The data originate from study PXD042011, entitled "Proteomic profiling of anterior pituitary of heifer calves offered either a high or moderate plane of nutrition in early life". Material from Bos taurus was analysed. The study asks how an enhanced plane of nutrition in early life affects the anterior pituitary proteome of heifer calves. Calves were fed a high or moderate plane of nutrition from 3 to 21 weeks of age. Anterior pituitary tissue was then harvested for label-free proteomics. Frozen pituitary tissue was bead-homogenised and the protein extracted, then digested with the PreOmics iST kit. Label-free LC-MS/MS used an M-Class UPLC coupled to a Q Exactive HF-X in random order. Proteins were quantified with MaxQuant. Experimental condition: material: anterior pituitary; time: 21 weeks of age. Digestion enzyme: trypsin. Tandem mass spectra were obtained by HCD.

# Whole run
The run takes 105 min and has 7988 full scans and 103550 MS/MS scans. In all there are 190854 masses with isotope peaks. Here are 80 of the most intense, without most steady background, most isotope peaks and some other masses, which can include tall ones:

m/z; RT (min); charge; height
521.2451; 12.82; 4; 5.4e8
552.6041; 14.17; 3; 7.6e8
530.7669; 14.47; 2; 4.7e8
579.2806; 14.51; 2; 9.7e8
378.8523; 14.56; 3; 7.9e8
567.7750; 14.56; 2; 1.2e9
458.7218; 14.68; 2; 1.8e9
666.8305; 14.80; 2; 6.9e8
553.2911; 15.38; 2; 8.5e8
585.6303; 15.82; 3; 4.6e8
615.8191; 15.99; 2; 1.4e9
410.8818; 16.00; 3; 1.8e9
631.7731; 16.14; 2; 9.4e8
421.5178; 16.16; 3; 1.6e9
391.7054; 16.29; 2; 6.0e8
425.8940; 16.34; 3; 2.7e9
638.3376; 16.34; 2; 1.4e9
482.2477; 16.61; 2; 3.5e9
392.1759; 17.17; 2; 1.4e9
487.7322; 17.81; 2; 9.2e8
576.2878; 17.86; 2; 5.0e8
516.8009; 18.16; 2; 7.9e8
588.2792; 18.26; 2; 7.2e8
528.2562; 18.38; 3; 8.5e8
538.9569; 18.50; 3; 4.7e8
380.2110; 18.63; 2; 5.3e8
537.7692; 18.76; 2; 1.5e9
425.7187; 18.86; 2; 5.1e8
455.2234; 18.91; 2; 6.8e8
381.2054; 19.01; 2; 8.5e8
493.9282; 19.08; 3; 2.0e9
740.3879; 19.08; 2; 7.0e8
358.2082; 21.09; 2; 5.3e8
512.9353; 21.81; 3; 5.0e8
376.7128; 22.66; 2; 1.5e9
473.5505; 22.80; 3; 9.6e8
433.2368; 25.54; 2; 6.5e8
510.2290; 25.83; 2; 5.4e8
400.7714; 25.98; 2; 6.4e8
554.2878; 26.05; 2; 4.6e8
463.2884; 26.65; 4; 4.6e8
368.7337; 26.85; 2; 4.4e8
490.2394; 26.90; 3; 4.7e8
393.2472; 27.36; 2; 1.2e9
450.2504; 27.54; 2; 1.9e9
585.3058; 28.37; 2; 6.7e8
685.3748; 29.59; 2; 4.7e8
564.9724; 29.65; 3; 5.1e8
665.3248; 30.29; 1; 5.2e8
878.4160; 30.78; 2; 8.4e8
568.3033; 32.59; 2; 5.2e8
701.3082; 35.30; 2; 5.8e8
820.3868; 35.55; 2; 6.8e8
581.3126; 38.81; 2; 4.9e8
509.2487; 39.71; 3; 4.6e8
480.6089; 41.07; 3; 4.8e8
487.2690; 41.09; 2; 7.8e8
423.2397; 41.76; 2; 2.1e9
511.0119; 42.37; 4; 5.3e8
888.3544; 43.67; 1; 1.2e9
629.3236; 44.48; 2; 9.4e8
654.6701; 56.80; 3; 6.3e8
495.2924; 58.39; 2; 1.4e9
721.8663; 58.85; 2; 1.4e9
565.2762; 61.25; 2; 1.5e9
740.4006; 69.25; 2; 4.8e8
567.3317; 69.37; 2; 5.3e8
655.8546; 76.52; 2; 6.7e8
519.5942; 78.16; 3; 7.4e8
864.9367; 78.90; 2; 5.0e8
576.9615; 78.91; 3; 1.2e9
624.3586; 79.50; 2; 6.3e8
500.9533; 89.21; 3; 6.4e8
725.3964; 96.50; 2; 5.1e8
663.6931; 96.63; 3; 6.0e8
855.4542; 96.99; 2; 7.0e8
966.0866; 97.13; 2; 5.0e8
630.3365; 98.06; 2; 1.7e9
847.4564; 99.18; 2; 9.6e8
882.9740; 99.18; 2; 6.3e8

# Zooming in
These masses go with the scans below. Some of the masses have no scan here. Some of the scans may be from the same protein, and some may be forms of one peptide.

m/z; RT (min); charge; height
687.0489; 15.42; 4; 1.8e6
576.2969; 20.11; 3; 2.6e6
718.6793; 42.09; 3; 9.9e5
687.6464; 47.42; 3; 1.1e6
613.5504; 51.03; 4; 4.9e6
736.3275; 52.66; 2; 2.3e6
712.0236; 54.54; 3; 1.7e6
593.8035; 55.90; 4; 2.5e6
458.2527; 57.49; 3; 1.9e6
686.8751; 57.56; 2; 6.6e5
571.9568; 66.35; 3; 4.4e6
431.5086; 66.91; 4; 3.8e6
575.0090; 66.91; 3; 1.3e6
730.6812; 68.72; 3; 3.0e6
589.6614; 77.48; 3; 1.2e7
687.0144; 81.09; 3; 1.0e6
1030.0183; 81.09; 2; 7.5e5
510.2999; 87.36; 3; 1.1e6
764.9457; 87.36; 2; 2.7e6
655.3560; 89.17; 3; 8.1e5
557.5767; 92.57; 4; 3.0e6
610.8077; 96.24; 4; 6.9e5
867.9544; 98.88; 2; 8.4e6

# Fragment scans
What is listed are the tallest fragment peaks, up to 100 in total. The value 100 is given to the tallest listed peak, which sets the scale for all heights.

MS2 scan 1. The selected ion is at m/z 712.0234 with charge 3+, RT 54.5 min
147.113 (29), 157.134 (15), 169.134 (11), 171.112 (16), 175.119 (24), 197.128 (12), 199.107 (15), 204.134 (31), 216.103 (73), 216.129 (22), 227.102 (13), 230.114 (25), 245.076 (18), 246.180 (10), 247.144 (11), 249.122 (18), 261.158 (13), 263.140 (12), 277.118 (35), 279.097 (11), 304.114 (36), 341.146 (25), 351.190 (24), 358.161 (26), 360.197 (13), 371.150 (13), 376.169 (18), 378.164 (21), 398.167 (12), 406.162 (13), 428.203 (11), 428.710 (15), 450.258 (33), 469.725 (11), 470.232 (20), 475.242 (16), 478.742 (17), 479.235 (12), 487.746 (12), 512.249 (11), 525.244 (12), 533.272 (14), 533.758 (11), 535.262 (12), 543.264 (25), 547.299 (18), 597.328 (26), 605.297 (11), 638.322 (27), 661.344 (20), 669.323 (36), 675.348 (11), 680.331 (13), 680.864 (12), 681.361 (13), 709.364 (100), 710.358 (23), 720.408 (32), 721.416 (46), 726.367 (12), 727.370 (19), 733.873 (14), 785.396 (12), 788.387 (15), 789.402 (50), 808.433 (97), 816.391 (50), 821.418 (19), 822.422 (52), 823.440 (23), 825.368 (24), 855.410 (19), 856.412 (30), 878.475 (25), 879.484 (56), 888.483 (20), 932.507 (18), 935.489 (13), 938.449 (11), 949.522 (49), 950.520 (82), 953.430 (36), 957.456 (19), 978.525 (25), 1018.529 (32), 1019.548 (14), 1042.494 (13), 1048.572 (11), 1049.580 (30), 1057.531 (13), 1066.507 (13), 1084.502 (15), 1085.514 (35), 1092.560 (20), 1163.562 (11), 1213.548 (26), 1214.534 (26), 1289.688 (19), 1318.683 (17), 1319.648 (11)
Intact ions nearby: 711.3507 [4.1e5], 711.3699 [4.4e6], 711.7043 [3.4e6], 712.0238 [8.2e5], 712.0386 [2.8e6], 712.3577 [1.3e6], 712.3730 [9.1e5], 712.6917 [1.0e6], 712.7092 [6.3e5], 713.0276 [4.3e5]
Sequence: KYDYVFPENGLVAYRDGK
Confidence in the match: high, 99%
From: Phosphomannomutase 2 (PMM2, Q3SZJ9)
Annotation: 147.113: y1 | 204.134: y2 | 277.118: b4-17^2 | 341.146: PEN internal | 378.164: DYV internal | 398.167: PENG internal | 638.322: y5 | 669.323: b5 | 709.364: y6 | 808.433: y7 | 816.391: b6 | 957.456: b16-17^2 | 978.525: y9 | 1042.494: b8 | 1092.560: y10 | 1213.548: b10 | 1318.683: y12
Further peaks fit a co-eluting peptide: RGHVFEETQVAGTPMFVVK (3+), giving 246.180: y2 | 351.190: b3 | 450.258: b4 | 597.328: b5 | 720.408: y6 | 726.367: b6 | 855.410: b7 | 878.475: y8 | 949.522: y9

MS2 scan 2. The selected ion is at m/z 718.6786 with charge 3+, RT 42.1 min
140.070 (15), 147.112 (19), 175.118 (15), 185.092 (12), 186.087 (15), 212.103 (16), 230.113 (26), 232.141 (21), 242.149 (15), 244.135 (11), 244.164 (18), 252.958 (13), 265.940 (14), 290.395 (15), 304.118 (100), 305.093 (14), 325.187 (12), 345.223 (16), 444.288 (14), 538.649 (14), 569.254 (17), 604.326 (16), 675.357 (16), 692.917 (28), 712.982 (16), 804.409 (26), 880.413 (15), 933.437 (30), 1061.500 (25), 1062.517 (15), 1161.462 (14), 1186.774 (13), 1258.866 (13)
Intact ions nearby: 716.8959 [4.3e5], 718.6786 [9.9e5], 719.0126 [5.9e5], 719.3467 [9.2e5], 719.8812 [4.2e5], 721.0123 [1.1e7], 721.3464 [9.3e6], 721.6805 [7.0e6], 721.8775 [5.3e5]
Sequence: QTLQDIEQHQEEAC[+57.0215]VIGR
Confidence in the match: high, 99%
From: Trifunctional purine biosynthetic protein adenosine-3 (GART, Q59A32)
Annotation: 175.118: y1 | 212.103: b2-18 | 230.113: b2 | 232.141: y2 | 325.187: b3-18 | 345.223: y3 | 444.288: y4 | 569.254: b5-17 | 604.326: y5 | 675.357: y6 | 804.409: y7 | 933.437: y8 | 1061.500: y9

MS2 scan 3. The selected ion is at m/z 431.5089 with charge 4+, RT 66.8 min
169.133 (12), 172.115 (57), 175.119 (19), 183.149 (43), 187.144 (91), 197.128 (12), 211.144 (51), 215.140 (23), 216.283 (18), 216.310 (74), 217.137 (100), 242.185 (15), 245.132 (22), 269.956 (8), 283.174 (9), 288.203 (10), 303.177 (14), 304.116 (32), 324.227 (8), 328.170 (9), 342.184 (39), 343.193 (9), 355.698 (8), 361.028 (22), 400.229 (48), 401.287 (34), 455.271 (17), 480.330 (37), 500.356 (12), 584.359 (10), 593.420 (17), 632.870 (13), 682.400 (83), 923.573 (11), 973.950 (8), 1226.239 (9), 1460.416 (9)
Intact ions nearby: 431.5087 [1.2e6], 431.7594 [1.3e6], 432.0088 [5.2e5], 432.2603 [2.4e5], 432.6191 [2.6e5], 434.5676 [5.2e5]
Sequence: MLTLPLMLKPGKPAGR
Confidence in the match: high, 99%
From: Copine-1 (CPNE1, Q08DB4)
Annotation: 175.119: y1 | 217.137: a2 | 245.132: b2 | 283.174: KPG internal | 303.177: y3 | 324.227: LPL internal | 328.170: b3-18 | 342.184: PLM internal | 400.229: y4 | 455.271: LPLM internal | 584.359: y11^2 | 632.870: y12^2 | 682.400: y7 | 923.573: y9

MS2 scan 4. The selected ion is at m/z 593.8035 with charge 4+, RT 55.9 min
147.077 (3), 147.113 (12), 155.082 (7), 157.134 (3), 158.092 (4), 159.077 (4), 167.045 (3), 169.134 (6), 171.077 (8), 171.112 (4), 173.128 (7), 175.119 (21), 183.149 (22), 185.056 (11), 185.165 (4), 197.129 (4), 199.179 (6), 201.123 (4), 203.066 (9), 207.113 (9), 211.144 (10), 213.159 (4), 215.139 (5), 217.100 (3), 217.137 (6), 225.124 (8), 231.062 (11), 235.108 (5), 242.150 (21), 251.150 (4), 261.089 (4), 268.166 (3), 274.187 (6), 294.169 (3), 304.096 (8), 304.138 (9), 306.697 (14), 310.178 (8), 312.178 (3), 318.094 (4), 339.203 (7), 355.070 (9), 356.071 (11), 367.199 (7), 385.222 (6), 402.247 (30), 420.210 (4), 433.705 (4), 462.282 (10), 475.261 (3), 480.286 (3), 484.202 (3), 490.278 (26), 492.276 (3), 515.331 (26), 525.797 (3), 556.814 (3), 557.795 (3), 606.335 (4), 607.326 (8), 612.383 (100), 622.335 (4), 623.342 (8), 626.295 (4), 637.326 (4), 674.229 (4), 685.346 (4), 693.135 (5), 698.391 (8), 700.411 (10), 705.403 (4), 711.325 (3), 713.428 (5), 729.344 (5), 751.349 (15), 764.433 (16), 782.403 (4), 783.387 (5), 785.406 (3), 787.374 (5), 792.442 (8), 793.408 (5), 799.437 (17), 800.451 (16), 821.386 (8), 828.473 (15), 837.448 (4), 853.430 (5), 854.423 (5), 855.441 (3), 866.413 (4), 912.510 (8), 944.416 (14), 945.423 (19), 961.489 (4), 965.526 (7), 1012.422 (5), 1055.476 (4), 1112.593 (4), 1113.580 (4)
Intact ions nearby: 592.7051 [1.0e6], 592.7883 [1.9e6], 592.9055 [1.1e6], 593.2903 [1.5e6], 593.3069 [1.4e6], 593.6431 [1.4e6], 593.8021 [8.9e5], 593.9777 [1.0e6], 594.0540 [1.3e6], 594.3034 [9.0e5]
Sequence: RFSVPLQHFC[+57.0215]GGDASTPIQVR
Confidence in the match: high, 99%
From: Copine-1 (CPNE1, Q08DB4)
Annotation: 158.092: y1-17 | 175.119: y1 | 274.187: y2 | 294.169: b5^2 | 306.697: y5^2 | 339.203: PLQ internal | 385.222: y3-17 | 402.247: y3 | 462.282: a4 | 490.278: b4 | 515.331: y4 | 556.814: b9^2 | 612.383: y5 | 700.411: b6 | 713.428: y6 | 751.349: b13^2 | 800.451: y7 | 821.386: b15-18^2 | 828.473: b7 | 965.526: b8 | 1112.593: b9
Further peaks fit a co-eluting peptide: DDSSKPVHLTAFLGYK (3+), giving 147.113: y1 | 231.062: b2 | 310.178: y2 | 318.094: b3 | 367.199: y3 | 698.391: y6 | 729.344: b7 | 799.437: y7

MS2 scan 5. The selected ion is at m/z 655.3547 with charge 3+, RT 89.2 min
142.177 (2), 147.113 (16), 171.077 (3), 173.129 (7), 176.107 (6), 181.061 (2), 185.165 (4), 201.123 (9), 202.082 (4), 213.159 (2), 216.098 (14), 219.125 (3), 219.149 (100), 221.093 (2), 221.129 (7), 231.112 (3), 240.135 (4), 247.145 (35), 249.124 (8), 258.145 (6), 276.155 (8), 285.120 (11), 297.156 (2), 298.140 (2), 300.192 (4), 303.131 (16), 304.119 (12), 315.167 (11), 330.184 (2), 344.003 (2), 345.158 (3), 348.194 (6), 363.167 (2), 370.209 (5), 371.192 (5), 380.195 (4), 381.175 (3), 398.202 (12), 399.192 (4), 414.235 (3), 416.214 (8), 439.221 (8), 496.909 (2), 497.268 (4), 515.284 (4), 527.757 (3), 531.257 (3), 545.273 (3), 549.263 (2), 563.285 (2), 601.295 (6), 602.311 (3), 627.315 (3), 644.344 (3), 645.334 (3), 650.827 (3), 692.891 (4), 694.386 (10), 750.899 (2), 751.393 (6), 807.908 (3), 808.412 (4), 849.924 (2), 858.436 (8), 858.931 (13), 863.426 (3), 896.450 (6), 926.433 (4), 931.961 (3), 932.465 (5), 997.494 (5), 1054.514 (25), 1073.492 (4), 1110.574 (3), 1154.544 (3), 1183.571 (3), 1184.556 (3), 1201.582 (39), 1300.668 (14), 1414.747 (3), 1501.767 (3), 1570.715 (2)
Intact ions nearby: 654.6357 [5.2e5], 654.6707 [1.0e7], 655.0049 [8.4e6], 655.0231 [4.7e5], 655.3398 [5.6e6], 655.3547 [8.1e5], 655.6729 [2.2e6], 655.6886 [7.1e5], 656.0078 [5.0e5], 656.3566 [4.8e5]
Sequence: [+57.0215]-GTSIVVPEPLHFSLPGEK
Confidence in the match: low, 40%
From: Ufm1-specific protease 2 (UFSP2, E1BK69), if the peptide is right
Annotation: 147.113: y1 | 216.098: b2 | 258.145: y2-18 | 276.155: y2 | 285.120: b3-18 | 303.131: b3 | 315.167: y3-18 | 398.202: b4-18 | 416.214: b4 | 497.268: b5-18 | 515.284: b5

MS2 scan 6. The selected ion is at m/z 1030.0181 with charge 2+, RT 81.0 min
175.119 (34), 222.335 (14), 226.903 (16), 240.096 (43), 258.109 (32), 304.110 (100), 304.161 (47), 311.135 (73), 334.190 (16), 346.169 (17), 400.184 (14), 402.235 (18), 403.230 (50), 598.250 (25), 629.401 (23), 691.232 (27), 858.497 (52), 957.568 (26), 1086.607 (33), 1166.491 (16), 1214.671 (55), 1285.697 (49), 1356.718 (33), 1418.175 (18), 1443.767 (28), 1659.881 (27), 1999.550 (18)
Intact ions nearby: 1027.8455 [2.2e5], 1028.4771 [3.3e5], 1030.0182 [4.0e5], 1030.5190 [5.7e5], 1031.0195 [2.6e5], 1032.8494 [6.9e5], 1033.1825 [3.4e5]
Sequence: EQAADTSAAQEVTQLLVER
Confidence in the match: high, 99%
From: AP-3 complex subunit delta-1 (AP3D1, Q865S1)
Annotation: 175.119: y1 | 240.096: b2-18 | 258.109: b2 | 304.161: y2 | 311.135: b3-18 | 400.184: b4 | 403.230: y3 | 598.250: b6-18 | 629.401: y5 | 858.497: y7 | 957.568: y8 | 1086.607: y9 | 1214.671: y10 | 1285.697: y11 | 1443.767: y13 | 1659.881: y15

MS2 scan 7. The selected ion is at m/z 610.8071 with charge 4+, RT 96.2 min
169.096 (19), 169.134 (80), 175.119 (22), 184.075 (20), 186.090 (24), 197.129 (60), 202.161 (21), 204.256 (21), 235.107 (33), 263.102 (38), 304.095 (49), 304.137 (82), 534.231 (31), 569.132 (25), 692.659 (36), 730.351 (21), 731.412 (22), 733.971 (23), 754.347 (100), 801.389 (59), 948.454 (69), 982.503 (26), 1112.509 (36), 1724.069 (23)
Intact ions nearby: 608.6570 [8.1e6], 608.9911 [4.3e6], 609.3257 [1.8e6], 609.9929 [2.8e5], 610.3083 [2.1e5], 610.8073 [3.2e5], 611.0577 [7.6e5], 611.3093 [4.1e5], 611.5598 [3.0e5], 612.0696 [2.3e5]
Sequence: DDRFPVAFLAPVMNLPEEHSR
Confidence in the match: fairly high, 90%
From: Lipopolysaccharide-binding protein (LBP, Q2TBI0)
Annotation: 175.119: y1 | 534.231: b4 | 730.351: b6 | 754.347: y6 | 801.389: b7 | 948.454: b8 | 1112.509: y9

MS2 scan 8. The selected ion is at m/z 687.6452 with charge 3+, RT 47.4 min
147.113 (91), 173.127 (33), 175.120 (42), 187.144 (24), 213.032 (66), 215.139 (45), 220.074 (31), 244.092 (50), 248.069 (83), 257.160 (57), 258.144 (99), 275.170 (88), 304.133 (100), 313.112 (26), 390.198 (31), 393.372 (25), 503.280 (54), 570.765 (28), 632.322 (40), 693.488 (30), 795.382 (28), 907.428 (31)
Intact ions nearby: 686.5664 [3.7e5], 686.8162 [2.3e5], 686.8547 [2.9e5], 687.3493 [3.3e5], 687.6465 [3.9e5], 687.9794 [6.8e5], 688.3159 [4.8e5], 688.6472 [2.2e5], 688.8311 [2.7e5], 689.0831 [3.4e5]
Sequence: SC[+57.0215]SQEERIEFYELDQK
Confidence in the match: fairly high, 90%
From: Phosphomannomutase 2 (PMM2, Q3SZJ9)
Annotation: 147.113: y1 | 220.074: a2 | 244.092: DQ internal | 248.069: b2 | 257.160: y2-18 | 258.144: y2-17 | 275.170: y2 | 390.198: y3 | 503.280: y4 | 632.322: y5 | 795.382: y6 | 907.428: y14^2

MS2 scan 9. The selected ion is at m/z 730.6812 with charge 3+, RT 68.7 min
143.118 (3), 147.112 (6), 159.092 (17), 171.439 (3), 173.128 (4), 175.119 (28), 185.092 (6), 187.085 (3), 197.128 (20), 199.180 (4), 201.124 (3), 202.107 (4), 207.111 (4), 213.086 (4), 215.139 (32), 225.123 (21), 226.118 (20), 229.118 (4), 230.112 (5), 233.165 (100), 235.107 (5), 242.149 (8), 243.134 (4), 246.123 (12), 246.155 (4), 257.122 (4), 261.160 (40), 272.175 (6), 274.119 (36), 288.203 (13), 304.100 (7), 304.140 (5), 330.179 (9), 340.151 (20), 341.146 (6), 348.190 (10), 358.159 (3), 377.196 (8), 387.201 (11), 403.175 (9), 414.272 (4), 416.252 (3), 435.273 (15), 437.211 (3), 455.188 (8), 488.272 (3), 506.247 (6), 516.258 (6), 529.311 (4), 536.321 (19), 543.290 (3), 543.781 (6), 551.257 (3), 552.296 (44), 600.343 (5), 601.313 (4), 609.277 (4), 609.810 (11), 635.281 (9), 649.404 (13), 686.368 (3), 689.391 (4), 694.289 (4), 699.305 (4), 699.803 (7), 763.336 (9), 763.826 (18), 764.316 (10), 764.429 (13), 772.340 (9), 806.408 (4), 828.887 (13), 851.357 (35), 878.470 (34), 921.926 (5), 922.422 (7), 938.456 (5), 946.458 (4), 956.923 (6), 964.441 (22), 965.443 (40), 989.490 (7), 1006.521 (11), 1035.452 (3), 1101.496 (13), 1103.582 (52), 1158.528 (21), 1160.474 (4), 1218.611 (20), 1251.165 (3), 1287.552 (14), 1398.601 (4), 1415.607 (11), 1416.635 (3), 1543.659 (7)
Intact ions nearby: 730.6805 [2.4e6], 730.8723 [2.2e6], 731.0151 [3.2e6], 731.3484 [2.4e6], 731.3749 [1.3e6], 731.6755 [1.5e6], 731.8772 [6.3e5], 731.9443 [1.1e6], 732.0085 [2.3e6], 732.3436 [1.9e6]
Sequence: IFSWLQQEGHLSEEEMAR
Confidence in the match: high, 99%
From: Trifunctional purine biosynthetic protein adenosine-3 (GART, Q59A32)
Annotation: 159.092: imm. W | 173.128: LS-28 internal | 175.119: y1 | 201.124: LS internal | 207.111: FS-28 internal | 233.165: a2 | 235.107: FS internal | 242.149: LQ internal | 246.123: SW-28 internal | 246.155: y2 | 257.122: QQ internal | 261.160: b2 | 274.119: SW internal | 330.179: b3-18 | 348.190: b3 | 377.196: y3 | 387.201: SWL internal | 437.211: EGHL internal | 506.247: y4 | 516.258: b4-18 | 551.257: y9^2 | 635.281: y5 | 699.305: y12-18^2 | 699.803: y12-17^2 | 763.336: y13-18^2 | 763.826: y13-17^2 | 764.316: y6 | 772.340: y13^2 | 828.887: y14^2 | 851.357: y7 | 921.926: y15^2 | 922.422: y15^2 M+1 | 956.923: y16-17^2 | 964.441: y8 | 965.443: y16^2 | 1101.496: y9 | 1158.528: y10 | 1287.552: y11 | 1398.601: y12-17 | 1415.607: y12 | 1543.659: y13

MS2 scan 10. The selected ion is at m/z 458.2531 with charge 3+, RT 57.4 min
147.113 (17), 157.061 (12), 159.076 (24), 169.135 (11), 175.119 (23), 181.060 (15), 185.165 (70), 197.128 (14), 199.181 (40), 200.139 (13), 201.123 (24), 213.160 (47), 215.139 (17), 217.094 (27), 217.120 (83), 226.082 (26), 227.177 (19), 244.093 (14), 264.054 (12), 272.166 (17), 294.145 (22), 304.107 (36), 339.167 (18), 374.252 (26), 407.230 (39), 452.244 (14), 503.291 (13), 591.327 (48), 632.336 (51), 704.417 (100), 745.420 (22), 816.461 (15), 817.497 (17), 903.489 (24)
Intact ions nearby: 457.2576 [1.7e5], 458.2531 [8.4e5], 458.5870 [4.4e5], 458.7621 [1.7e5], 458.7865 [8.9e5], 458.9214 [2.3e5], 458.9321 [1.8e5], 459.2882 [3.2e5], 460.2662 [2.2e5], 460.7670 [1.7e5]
Sequence: ENLISALEEARK
Confidence in the match: high, 99%
From: Trifunctional purine biosynthetic protein adenosine-3 (GART, Q59A32)
Annotation: 147.113: y1 | 226.082: b2-18 | 244.093: b2 | 339.167: b3-18 | 374.252: y3 | 452.244: y8^2 | 503.291: y4 | 632.336: y5 | 745.420: y6 | 816.461: y7 | 903.489: y8

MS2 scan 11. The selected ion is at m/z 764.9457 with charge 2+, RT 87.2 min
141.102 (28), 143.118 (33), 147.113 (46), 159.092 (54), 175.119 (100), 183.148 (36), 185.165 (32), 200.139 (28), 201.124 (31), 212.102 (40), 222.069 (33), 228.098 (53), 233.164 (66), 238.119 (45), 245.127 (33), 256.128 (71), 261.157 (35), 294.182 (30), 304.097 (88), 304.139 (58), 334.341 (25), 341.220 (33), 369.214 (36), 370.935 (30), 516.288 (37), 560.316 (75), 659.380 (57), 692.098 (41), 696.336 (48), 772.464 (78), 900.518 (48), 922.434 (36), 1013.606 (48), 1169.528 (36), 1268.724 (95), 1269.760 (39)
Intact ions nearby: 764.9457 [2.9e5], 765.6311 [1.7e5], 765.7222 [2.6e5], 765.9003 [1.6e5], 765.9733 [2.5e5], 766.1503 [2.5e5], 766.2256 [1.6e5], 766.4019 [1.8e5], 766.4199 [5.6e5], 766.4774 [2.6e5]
Sequence: IFPSALQLVASGAVR
Confidence in the match: high, 99%
From: Trifunctional purine biosynthetic protein adenosine-3 (GART, Q59A32)
Annotation: 175.119: y1 | 233.164: a2 | 238.119: PSA-18 internal | 256.128: PSA internal | 261.157: b2 | 369.214: PSAL internal | 516.288: b5 | 560.316: y6 | 659.380: y7 | 772.464: y8 | 900.518: y9 | 1013.606: y10 | 1268.724: y13

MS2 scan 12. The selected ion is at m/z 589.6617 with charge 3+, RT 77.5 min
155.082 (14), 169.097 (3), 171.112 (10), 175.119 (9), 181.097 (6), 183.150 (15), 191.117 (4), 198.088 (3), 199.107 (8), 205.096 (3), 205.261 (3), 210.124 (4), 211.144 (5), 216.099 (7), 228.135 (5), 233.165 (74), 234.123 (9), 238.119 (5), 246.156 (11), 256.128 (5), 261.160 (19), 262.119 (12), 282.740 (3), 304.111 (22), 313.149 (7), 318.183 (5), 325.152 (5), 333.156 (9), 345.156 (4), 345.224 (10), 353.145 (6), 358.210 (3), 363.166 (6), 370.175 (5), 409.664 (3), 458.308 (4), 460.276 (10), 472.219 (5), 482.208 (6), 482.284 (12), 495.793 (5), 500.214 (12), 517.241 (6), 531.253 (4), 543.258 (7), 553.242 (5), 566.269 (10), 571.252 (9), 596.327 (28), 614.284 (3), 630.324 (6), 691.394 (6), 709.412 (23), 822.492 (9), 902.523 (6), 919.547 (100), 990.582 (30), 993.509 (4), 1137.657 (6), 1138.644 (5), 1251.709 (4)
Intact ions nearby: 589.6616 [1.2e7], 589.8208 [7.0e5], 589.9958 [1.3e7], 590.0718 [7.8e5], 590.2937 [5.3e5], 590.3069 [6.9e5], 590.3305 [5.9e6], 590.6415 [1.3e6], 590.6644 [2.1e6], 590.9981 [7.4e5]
Sequence: LFGPTNFAPIINHVAR
Confidence in the match: high, 99%
From: Copine-1 (CPNE1, Q08DB4)
Annotation: 155.082: GP internal | 169.097: AP internal | 171.112: VA internal | 175.119: y1 | 181.097: PT-18 internal | 183.150: PI-28 internal | 198.088: TN-18 internal | 199.107: PT internal | 205.096: FG internal | 211.144: PI internal | 216.099: TN internal | 228.135: IN internal | 233.165: a2 | 234.123: NF-28 internal | 238.119: GPT-18 internal | 246.156: y2 | 256.128: GPT internal | 261.160: b2 | 262.119: NF internal | 313.149: PTN internal | 318.183: b3 | 333.156: NFA internal | 345.156: TNF-18 internal | 345.224: y3 | 363.166: TNF internal | 370.175: GPTN internal | 460.276: y8^2 | 482.284: y4 | 495.793: y9^2 | 531.253: PTNFA internal | 596.327: y5 | 630.324: b6 | 709.412: y6 | 822.492: y7 | 902.523: y8-17 | 919.547: y8 | 990.582: y9 | 1137.657: y10 | 1251.709: y11

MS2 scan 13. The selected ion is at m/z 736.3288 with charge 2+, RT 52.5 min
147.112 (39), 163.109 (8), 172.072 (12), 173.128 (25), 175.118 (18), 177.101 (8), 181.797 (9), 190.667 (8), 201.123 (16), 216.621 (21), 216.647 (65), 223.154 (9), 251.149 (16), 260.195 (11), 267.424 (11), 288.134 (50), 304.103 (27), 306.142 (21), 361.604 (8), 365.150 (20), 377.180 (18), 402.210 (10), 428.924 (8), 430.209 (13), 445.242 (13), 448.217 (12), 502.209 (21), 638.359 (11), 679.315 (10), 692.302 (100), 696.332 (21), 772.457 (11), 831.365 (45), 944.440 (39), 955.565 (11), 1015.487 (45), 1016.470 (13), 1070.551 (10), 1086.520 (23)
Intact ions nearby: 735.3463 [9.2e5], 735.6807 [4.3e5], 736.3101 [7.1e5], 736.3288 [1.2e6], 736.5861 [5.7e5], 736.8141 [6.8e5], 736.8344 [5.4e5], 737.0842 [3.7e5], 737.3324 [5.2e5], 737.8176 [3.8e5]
Sequence: unassigned

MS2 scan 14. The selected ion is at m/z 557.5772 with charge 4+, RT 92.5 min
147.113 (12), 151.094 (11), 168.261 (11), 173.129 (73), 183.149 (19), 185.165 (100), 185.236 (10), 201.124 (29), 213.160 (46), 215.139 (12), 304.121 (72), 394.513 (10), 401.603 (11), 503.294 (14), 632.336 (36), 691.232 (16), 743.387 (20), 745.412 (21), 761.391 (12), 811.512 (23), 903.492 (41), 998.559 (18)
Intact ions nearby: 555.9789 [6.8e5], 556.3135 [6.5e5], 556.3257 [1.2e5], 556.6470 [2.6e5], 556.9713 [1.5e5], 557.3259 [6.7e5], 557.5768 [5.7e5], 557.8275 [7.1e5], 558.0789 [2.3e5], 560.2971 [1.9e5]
Sequence: VLTVTAIRENLISALEEARK picked at isotope +1
Confidence in the match: fairly high, 90%
From: Trifunctional purine biosynthetic protein adenosine-3 (GART, Q59A32)
Annotation: 147.113: y1 | 173.129: TV-28 internal | 185.165: a2 | 201.124: TV internal | 213.160: b2 | 215.139: LT internal | 503.294: y4 | 632.336: y5 | 745.412: y6 | 903.492: y8 | 998.559: y9-18

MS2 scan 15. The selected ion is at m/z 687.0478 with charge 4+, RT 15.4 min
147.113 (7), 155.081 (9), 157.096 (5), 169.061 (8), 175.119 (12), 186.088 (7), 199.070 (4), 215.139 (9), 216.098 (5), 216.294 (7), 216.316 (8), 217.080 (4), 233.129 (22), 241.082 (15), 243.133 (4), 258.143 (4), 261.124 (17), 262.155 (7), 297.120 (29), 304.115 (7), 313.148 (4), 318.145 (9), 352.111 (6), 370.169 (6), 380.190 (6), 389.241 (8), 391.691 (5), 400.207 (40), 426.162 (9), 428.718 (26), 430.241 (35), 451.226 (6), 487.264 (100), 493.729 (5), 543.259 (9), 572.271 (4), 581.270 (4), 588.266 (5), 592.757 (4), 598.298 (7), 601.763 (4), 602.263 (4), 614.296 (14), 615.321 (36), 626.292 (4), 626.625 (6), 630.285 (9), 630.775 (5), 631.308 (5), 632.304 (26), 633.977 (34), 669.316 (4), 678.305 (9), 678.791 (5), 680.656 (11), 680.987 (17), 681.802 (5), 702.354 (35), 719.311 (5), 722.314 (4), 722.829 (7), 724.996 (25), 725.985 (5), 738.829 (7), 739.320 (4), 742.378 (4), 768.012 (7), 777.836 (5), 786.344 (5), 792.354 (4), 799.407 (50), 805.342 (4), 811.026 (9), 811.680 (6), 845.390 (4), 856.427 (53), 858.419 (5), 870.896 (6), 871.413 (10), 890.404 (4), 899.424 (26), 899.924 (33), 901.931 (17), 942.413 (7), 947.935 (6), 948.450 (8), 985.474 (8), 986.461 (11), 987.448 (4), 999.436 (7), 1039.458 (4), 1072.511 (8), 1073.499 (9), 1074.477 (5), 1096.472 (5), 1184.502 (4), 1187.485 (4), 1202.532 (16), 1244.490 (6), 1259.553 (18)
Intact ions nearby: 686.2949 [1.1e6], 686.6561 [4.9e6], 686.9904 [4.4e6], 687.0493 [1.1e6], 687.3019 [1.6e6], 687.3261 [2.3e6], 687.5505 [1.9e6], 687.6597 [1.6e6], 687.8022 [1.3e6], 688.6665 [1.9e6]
Sequence: EGQEEPRGEEQDAEEDREQDLEK
Confidence in the match: fairly high, 90%
From: AP-3 complex subunit delta-1 (AP3D1, Q865S1)
Annotation: 147.113: y1 | 169.061: b2-18 | 258.143: y2-18 | 297.120: b3-18 | 389.241: y3 | 426.162: b4-18 | 572.271: y9-18^2 | 581.270: y9^2 | 724.996: y18^3 | 738.829: y12^2 | 768.012: y19^3 | 811.026: y20^3
Further peaks fit a co-eluting peptide: YPGPQAKEDSEGPSQGPASR (3+), giving 175.119: y1 | 261.124: b2 | 262.155: y2 | 318.145: b3 | 430.241: y4 | 487.264: y5 | 543.259: b5 | 614.296: b6 | 615.321: y6 | 702.354: y7 | 799.407: y8 | 856.427: y9 | 985.474: y10 | 986.461: b9 | 1072.511: y11 | 1073.499: b10 | 1202.532: b11 | 1259.553: b12

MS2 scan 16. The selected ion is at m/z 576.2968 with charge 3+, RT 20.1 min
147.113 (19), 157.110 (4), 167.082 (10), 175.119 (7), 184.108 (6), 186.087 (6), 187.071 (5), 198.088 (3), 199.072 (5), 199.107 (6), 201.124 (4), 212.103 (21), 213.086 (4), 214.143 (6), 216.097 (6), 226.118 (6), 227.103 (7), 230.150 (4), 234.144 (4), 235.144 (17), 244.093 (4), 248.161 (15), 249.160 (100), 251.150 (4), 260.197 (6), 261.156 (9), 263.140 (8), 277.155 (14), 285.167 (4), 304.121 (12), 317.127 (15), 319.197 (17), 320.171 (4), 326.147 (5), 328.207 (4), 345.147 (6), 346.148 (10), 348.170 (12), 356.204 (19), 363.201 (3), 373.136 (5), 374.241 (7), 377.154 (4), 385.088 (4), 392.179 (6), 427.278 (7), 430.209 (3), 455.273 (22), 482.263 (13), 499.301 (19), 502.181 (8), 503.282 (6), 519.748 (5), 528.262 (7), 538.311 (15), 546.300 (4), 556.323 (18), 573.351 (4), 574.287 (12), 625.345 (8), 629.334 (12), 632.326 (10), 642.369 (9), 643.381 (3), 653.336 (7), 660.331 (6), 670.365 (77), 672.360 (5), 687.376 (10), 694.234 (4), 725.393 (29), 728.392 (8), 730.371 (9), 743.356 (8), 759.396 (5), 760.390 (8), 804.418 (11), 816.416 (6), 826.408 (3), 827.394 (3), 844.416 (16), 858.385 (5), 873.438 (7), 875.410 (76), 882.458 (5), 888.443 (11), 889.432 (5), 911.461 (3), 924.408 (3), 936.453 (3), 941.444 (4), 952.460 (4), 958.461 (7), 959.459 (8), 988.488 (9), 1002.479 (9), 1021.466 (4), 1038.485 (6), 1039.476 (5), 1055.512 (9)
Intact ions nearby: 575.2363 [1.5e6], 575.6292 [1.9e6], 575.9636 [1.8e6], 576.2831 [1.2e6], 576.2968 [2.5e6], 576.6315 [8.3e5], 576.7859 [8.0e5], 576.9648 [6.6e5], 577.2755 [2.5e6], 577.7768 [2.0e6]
Sequence: RATSSALEGEPEPQVR
Confidence in the match: fairly high, 90%
From: Apoptosis-inducing factor 1, mitochondrial (AIFM1, E1BJA2)
Annotation: 175.119: y1 | 363.201: y6^2 | 482.263: y4-17 | 499.301: y4 | 546.300: a6 | 574.287: b6 | 670.365: b7-17 | 687.376: b7 | 725.393: y6 | 816.416: b8 | 873.438: b9 | 911.461: y8 | 1002.479: b10
Further peaks fit a co-eluting peptide: YIDQEELNK (2+), giving 147.113: y1 | 261.156: y2 | 277.155: b2 | 374.241: y3 | 392.179: b3 | 503.282: y4 | 632.326: y5 | 875.410: y7 | 988.488: y8

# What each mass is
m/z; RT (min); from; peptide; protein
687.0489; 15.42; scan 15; EGQEEPRGEEQDAEEDREQDLEK; AP3D1
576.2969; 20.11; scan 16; RATSSALEGEPEPQVR; AIFM1
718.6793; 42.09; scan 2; QTLQDIEQHQEEAC[+57.0215]VIGR; GART
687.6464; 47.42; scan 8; SC[+57.0215]SQEERIEFYELDQK; PMM2
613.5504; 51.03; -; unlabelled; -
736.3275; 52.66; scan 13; unlabelled; -
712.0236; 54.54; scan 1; KYDYVFPENGLVAYRDGK; PMM2
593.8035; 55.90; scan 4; RFSVPLQHFC[+57.0215]GGDASTPIQVR; CPNE1
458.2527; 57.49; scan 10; ENLISALEEARK; GART
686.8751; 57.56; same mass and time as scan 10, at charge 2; ENLISALEEARK; GART
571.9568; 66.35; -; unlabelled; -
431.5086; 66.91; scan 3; MLTLPLMLKPGKPAGR; CPNE1
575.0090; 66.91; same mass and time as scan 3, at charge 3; MLTLPLMLKPGKPAGR; CPNE1
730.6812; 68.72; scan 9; IFSWLQQEGHLSEEEMAR; GART
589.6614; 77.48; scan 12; LFGPTNFAPIINHVAR; CPNE1
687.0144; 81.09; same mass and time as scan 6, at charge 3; EQAADTSAAQEVTQLLVER; AP3D1
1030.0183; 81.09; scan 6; EQAADTSAAQEVTQLLVER; AP3D1
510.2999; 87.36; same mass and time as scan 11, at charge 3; IFPSALQLVASGAVR; GART
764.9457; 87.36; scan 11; IFPSALQLVASGAVR; GART
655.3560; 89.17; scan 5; [+57.0215]-GTSIVVPEPLHFSLPGEK (only a guess); UFSP2, if the peptide is right
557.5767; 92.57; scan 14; VLTVTAIRENLISALEEARK picked at isotope +1; GART
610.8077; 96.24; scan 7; DDRFPVAFLAPVMNLPEEHSR; LBP
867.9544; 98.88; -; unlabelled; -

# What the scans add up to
- Scans 1 and 8: 2 peptides of Phosphomannomutase 2 (PMM2, Q3SZJ9). These scans cover residues 63-80 and 135-150 of its 246 residues.
- Scans 2, 9, 10, 11 and 14: 5 peptides of Trifunctional purine biosynthetic protein adenosine-3 (GART, Q59A32). These scans cover residues 386-405, 712-729, 748-765 and 983-997 of its 1010 residues.
- Scans 3, 4 and 12: 3 peptides of Copine-1 (CPNE1, Q08DB4). These scans cover residues 109-124, 191-211 and 385-400 of its 537 residues.
- Scans 6 and 15: 2 peptides of AP-3 complex subunit delta-1 (AP3D1, Q865S1). These scans cover residues 538-556 and 899-921 of its 1207 residues.